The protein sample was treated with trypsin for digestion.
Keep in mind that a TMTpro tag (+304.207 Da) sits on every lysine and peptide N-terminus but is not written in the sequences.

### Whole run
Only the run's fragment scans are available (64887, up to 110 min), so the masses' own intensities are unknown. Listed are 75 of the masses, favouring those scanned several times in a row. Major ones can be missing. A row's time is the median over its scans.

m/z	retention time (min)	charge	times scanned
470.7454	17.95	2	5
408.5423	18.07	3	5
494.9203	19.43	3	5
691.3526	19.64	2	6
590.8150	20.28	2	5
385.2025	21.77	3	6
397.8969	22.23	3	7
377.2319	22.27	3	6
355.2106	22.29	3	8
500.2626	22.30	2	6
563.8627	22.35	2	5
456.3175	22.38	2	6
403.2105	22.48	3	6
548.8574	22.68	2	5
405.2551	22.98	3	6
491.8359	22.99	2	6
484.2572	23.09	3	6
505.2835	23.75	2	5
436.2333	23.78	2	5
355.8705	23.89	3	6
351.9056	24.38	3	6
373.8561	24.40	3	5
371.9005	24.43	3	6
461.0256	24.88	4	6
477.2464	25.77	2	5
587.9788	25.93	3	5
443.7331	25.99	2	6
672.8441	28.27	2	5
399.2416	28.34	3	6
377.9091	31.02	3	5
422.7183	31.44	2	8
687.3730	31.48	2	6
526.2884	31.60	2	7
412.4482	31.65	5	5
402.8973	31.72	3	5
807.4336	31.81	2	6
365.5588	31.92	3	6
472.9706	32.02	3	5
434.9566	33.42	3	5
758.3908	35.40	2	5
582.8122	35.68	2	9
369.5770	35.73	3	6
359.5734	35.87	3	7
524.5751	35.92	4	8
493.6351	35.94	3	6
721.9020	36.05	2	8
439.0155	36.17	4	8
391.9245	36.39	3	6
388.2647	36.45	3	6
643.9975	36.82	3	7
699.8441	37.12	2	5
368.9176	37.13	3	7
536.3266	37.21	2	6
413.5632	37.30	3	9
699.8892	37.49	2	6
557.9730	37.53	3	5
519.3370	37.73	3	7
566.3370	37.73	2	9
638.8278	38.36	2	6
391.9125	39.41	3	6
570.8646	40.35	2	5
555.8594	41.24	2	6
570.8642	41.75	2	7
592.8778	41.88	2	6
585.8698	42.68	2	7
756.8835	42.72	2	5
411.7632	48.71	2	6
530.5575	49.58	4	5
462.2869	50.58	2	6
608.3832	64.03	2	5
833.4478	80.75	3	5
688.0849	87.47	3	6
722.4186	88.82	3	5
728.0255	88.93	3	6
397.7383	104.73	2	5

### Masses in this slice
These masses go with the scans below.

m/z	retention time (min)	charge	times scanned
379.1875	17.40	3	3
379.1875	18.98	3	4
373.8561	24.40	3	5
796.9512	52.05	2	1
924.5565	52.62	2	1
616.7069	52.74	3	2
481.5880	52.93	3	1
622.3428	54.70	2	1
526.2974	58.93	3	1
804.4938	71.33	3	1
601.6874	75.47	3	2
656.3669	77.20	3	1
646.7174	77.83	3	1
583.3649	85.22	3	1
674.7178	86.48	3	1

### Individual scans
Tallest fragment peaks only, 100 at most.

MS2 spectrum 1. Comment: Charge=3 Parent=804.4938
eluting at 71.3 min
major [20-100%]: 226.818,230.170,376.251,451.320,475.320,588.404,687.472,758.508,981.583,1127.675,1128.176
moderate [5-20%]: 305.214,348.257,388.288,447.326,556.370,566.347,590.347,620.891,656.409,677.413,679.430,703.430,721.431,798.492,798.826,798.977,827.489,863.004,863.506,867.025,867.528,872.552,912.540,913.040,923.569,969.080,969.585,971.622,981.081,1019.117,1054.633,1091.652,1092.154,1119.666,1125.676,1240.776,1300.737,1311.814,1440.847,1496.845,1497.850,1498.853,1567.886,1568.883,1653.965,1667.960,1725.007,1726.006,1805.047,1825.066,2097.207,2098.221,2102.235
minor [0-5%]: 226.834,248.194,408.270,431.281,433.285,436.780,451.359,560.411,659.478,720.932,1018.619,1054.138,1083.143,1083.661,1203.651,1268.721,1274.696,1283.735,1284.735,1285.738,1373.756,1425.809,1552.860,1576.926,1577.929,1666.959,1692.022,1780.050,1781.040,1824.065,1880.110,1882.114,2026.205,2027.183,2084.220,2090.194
Assignment: AVLVAGGVEAEKLDK
Match confidence: 0.99
Labelled peaks: 305.214 -> tag ion; 348.257 -> a1; 376.251 -> b1; 447.326 -> a2; 451.320 -> y1; 475.320 -> b2; 556.370 -> y4^2; 560.411 -> a3; 566.347 -> y2; 588.404 -> b3; 620.891 -> y5^2; 656.409 -> y6^2; 659.478 -> a4; 679.430 -> y3; 687.472 -> b4; 720.932 -> y7^2; 721.431 -> y7^2 M+1; 758.508 -> b5; 798.492 -> precursor-H2O^3; 798.826 -> precursor-NH3^3; 798.977 -> y9^2; 827.489 -> y10^2; 863.004 -> y11^2; 863.506 -> y11^2 M+1; 867.025 -> b12^2; 867.528 -> b12^2 M+1; 872.552 -> b7; 912.540 -> y12^2; 913.040 -> y12^2 M+1; 923.569 -> b13^2; 969.080 -> y13^2; 969.585 -> y13^2 M+1; 971.622 -> b8; 981.081 -> b14^2; 981.583 -> b14^2 M+1; 1018.619 -> y14^2; 1019.117 -> y14^2 M+1; 1240.776 -> y5; 1300.737 -> b11; 1311.814 -> y6; 1440.847 -> y7; 1653.965 -> y10; 1725.007 -> y11; 1726.006 -> y11 M+1; 1824.065 -> y12; 1825.066 -> y12 M+1

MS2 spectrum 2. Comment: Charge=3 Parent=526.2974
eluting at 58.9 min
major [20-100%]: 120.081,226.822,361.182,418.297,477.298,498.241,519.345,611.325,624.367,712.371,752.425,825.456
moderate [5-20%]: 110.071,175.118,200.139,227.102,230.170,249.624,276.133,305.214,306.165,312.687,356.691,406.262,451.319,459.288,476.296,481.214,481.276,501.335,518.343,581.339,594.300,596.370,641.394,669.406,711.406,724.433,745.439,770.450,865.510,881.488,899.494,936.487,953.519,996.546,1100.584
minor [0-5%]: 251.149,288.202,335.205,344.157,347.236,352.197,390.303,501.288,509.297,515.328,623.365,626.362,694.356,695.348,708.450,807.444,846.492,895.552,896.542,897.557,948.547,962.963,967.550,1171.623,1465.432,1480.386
Assignment: TAFQLTLHGER
Match confidence: 0.99
Labelled peaks: 110.071 -> H immonium; 120.081 -> F immonium; 175.118 -> y1; 249.624 -> y4^2; 251.149 -> internal-LH; 276.133 -> internal-FQ; 305.214 -> tag ion; 306.165 -> y5^2; 344.157 -> y3-NH3; 352.197 -> internal-TLH; 356.691 -> y6^2; 361.182 -> y3; 406.262 -> b1; 459.288 -> b2-H2O; 477.298 -> b2; 481.214 -> y4-NH3; 498.241 -> y4; 594.300 -> y5-NH3; 596.370 -> a3; 611.325 -> y5; 624.367 -> b3; 694.356 -> y6-H2O; 695.348 -> y6-NH3; 712.371 -> y6; 724.433 -> a4; 752.425 -> b4; 807.444 -> y7-H2O; 825.456 -> y7; 865.510 -> b5; 936.487 -> y8-NH3; 948.547 -> b6-H2O; 953.519 -> y8; 1100.584 -> y9; 1171.623 -> y10

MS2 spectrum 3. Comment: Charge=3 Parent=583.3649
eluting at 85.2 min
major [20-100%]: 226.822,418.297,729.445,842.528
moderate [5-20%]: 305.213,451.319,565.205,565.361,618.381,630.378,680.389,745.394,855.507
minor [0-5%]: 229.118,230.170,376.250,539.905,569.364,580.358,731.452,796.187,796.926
Assignment: IPDVILIDGGK
Match confidence: 0.99
Labelled peaks: 229.118 -> internal-ID; 305.213 -> tag ion; 418.297 -> b1; 451.319 -> y1; 565.361 -> y3; 630.378 -> b3; 680.389 -> y4; 729.445 -> b4; 842.528 -> b5

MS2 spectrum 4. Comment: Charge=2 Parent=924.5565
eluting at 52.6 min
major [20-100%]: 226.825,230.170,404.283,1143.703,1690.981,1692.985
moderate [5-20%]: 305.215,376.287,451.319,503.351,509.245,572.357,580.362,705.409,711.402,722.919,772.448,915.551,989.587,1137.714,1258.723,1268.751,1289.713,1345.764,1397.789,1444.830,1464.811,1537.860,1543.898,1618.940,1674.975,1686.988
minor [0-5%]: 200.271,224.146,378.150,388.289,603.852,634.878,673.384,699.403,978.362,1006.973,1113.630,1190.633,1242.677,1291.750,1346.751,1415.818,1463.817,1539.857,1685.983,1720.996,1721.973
Assignment: VVSDKMEK
Match confidence: 0.99
Labelled peaks: 305.215 -> tag ion; 376.287 -> a1; 404.283 -> b1; 451.319 -> y1; 503.351 -> b2; 572.357 -> y4^2; 580.362 -> y2; 634.878 -> b6^2; 673.384 -> y6^2; 699.403 -> b7^2; 705.409 -> b4; 711.402 -> y3; 722.919 -> y7^2; 915.551 -> precursor-H2O^2; 1137.714 -> b5; 1143.703 -> y4; 1258.723 -> y5; 1268.751 -> b6; 1345.764 -> y6; 1397.789 -> b7; 1444.830 -> y7

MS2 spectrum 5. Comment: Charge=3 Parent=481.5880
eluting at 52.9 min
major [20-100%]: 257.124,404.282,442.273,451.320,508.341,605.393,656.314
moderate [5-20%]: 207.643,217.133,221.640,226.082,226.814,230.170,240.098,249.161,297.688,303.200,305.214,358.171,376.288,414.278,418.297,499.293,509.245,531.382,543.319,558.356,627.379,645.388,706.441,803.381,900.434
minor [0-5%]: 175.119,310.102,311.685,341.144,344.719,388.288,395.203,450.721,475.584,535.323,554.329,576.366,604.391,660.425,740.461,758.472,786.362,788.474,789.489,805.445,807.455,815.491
Assignment: HTPFFNGYR
Match confidence: 0.99
Labelled peaks: 175.119 -> y1; 221.640 -> b1^2; 305.214 -> tag ion; 311.685 -> b3-H2O^2; 395.203 -> y3; 414.278 -> a1; 442.273 -> b1; 450.721 -> y7^2; 475.584 -> precursor-H2O^3; 509.245 -> y4; 543.319 -> b2; 656.314 -> y5; 786.362 -> y6-NH3; 803.381 -> y6; 900.434 -> y7

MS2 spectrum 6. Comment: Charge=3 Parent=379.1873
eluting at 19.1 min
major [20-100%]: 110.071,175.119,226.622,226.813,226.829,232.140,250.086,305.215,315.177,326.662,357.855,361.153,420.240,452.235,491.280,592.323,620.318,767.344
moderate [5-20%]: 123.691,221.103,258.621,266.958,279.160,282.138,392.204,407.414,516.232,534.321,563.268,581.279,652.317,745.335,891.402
Assignment: DAEHM[Oxidation]GR
Match confidence: 0.98
Labelled peaks: 110.071 -> H immonium; 175.119 -> y1; 226.622 -> y4-CH4SO^2; 232.140 -> y2; 258.621 -> y4^2; 305.215 -> tag ion; 315.177 -> y3-CH4SO; 357.855 -> precursor-CH4SO^3; 420.240 -> b1; 452.235 -> y4-CH4SO; 491.280 -> b2; 516.232 -> y4; 581.279 -> y5-CH4SO; 592.323 -> a3; 620.318 -> b3; 652.317 -> y6-CH4SO

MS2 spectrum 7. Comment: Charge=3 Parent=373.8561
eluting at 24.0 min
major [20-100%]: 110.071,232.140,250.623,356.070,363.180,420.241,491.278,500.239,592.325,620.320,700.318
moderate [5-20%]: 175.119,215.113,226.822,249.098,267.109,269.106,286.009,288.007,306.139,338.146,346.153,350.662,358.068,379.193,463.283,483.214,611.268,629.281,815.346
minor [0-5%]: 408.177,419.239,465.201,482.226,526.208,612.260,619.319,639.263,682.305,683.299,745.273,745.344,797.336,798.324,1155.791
Compared with scan 6, this peptide measures about 15.99 Da lighter. Recurring here: that scan's b1, b2, b3, y1 and y2. Moved by the same mass, divided by the ion's charge: scan 6's y4 to 500.239, y4^2 to 250.623.
Assignment: DAEHMGR
Match confidence: 0.99
Labelled peaks: 110.071 -> H immonium; 175.119 -> y1; 215.113 -> y2-NH3; 232.140 -> y2; 249.098 -> internal-EH-H2O; 250.623 -> y4^2; 267.109 -> internal-EH; 269.106 -> internal-HM; 306.139 -> y5-H2O^2; 338.146 -> internal-AEH; 346.153 -> y3-NH3; 350.662 -> y6^2; 363.180 -> y3; 379.193 -> b4^2; 420.241 -> b1; 463.283 -> a2; 482.226 -> y4-H2O; 483.214 -> y4-NH3; 491.278 -> b2; 500.239 -> y4; 592.325 -> a3; 611.268 -> y5-H2O; 612.260 -> y5-NH3; 620.320 -> b3; 629.281 -> y5; 682.305 -> y6-H2O; 700.318 -> y6

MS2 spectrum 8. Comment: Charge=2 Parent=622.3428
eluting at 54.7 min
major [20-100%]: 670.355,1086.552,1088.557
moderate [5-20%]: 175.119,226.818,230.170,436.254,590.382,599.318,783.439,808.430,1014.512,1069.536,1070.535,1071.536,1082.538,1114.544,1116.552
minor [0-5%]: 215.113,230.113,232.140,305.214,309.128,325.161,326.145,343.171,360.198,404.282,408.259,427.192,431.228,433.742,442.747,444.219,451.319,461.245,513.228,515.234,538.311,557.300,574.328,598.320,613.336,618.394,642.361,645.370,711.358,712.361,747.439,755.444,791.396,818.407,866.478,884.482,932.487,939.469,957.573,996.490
Assignment: MYALTQGR
Match confidence: 0.99
Labelled peaks: 175.119 -> y1; 215.113 -> y2-NH3; 232.140 -> y2; 305.214 -> tag ion; 343.171 -> y3-NH3; 360.198 -> y3; 408.259 -> a1; 436.254 -> b1; 444.219 -> y4-NH3; 461.245 -> y4; 557.300 -> y5-NH3; 574.328 -> y5; 599.318 -> b2; 613.336 -> precursor-H2O^2; 642.361 -> a3; 645.370 -> y6; 670.355 -> b3; 755.444 -> a4; 783.439 -> b4; 791.396 -> y7-NH3; 808.430 -> y7; 866.478 -> b5-H2O; 884.482 -> b5

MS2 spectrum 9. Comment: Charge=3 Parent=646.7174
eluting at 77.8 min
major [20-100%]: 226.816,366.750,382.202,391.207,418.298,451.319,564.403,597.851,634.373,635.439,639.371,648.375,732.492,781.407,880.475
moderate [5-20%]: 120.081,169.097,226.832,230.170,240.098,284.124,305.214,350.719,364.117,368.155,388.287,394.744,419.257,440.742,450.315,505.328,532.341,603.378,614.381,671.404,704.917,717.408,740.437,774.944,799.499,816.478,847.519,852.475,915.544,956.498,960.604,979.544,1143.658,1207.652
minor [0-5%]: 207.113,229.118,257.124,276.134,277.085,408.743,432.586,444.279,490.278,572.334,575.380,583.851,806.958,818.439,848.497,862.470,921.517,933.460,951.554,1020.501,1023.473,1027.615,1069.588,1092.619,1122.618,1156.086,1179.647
Assignment: no confident match

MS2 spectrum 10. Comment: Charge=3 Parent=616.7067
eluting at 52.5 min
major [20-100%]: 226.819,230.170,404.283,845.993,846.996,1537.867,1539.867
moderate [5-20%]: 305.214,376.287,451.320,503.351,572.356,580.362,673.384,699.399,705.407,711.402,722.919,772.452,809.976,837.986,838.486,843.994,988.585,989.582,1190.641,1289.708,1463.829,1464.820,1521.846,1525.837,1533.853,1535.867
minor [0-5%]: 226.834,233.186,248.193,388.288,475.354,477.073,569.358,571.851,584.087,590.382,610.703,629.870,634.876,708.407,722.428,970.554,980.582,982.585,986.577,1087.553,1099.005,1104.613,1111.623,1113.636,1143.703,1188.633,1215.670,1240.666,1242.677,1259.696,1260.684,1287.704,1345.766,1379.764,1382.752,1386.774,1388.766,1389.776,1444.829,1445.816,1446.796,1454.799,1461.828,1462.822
Same neutral mass as scan 4, in a different charge state and at about the same time. The peaks in common include scan 4's y2, y3, y4, y4^2, y6, y6^2, y7 and y7^2.
Assignment: VVSDKMEK
Match confidence: 0.99
Labelled peaks: 305.214 -> tag ion; 376.287 -> a1; 404.283 -> b1; 451.320 -> y1; 475.354 -> a2; 503.351 -> b2; 569.358 -> b5^2; 572.356 -> y4^2; 580.362 -> y2; 590.382 -> b3; 610.703 -> precursor-H2O^3; 629.870 -> y5^2; 634.876 -> b6^2; 673.384 -> y6^2; 699.399 -> b7^2; 705.407 -> b4; 711.402 -> y3; 722.919 -> y7^2; 1143.703 -> y4; 1345.766 -> y6; 1444.829 -> y7

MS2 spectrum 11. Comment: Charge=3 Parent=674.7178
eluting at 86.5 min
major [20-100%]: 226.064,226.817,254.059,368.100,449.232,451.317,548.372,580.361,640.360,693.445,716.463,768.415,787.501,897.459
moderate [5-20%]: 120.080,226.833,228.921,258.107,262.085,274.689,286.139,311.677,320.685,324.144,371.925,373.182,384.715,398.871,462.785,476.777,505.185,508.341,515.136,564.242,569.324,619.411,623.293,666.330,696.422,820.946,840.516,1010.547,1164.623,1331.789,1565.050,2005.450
Assignment: YTAQELATFLEK
Match confidence: 0.99
Labelled peaks: 120.080 -> F immonium; 451.317 -> y1; 569.324 -> b2; 580.361 -> y2; 640.360 -> b3; 693.445 -> y3; 768.415 -> b4; 840.516 -> y4; 897.459 -> b5; 1010.547 -> b6; 1164.623 -> b8-H2O

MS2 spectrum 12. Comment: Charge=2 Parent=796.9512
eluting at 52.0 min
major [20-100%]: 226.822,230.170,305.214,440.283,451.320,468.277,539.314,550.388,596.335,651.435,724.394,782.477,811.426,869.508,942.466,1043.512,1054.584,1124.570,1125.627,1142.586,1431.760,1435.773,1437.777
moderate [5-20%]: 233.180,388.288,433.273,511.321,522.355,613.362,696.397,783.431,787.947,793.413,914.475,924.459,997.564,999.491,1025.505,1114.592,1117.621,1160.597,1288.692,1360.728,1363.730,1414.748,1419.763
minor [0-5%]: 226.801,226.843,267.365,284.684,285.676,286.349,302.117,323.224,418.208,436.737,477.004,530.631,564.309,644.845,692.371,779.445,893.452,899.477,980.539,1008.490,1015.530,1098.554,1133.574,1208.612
Assignment: YAGQSMTVK
Match confidence: 0.99
Labelled peaks: 305.214 -> tag ion; 440.283 -> a1; 451.320 -> y1; 468.277 -> b1; 511.321 -> a2; 539.314 -> b2; 550.388 -> y2; 596.335 -> b3; 651.435 -> y3; 696.397 -> a4; 724.394 -> b4; 782.477 -> y4; 783.431 -> a5; 787.947 -> precursor-H2O^2; 793.413 -> b5-H2O; 811.426 -> b5; 869.508 -> y5; 914.475 -> a6; 924.459 -> b6-H2O; 942.466 -> b6; 980.539 -> y6-NH3; 997.564 -> y6; 1025.505 -> b7-H2O; 1043.512 -> b7; 1054.584 -> y7; 1114.592 -> a8; 1124.570 -> b8-H2O; 1125.627 -> y8; 1142.586 -> b8

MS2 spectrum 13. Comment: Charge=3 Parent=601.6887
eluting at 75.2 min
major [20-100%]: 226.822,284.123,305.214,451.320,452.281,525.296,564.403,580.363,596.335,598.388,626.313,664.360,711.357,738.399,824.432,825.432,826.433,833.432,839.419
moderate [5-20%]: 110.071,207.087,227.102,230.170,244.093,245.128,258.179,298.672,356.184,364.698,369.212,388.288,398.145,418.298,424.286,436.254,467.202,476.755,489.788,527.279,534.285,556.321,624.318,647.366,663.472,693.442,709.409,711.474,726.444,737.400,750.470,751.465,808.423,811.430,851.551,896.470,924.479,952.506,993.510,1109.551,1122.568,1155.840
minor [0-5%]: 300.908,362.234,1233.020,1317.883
Assignment: GYADQITSVLK
Match confidence: 0.99
Labelled peaks: 305.214 -> tag ion; 362.234 -> b1; 451.320 -> y1; 525.296 -> b2; 564.403 -> y2; 596.335 -> b3; 663.472 -> y3; 711.357 -> b4; 811.430 -> a5; 839.419 -> b5; 851.551 -> y5; 952.506 -> b6; 1122.568 -> b8-H2O

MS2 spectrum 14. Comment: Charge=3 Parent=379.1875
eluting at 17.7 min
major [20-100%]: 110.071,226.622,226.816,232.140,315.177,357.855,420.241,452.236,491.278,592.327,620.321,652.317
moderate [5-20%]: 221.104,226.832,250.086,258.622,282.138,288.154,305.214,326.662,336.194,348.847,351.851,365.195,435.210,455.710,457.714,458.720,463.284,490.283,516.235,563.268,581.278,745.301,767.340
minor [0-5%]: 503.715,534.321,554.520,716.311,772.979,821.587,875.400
The same precursor as scan 6. The peaks in common include scan 6's b1, b2, b3, y2, y4 and y4^2.
Assignment: DAEHM[Oxidation]GR
Match confidence: 0.90
Labelled peaks: 110.071 -> H immonium; 226.622 -> y4-CH4SO^2; 232.140 -> y2; 258.622 -> y4^2; 305.214 -> tag ion; 315.177 -> y3-CH4SO; 357.855 -> precursor-CH4SO^3; 420.241 -> b1; 452.236 -> y4-CH4SO; 463.284 -> a2; 491.278 -> b2; 516.235 -> y4; 581.278 -> y5-CH4SO; 592.327 -> a3; 620.321 -> b3; 652.317 -> y6-CH4SO; 716.311 -> y6

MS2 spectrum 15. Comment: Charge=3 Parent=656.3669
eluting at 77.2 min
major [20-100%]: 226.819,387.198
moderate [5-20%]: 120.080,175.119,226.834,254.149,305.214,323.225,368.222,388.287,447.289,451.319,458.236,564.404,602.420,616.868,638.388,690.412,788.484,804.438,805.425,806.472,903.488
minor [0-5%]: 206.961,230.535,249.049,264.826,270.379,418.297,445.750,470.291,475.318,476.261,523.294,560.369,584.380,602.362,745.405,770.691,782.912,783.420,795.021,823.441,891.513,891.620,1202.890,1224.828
Assignment: SLGQNFLVSDTVINR
Match confidence: 0.90
Labelled peaks: 120.080 -> F immonium; 175.119 -> y1; 305.214 -> tag ion; 602.362 -> y5; 690.412 -> b4; 903.488 -> y8

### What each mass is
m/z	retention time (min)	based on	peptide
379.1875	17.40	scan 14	DAEHM[Oxidation]GR
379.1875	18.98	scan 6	DAEHM[Oxidation]GR
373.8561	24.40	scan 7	DAEHMGR
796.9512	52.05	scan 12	YAGQSMTVK
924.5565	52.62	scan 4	VVSDKMEK
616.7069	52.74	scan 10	VVSDKMEK
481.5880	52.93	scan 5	HTPFFNGYR
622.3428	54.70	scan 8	MYALTQGR
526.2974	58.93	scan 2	TAFQLTLHGER
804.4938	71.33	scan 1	AVLVAGGVEAEKLDK
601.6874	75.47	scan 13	GYADQITSVLK
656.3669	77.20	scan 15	SLGQNFLVSDTVINR
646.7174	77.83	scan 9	no label
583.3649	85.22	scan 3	IPDVILIDGGK
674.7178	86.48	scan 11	YTAQELATFLEK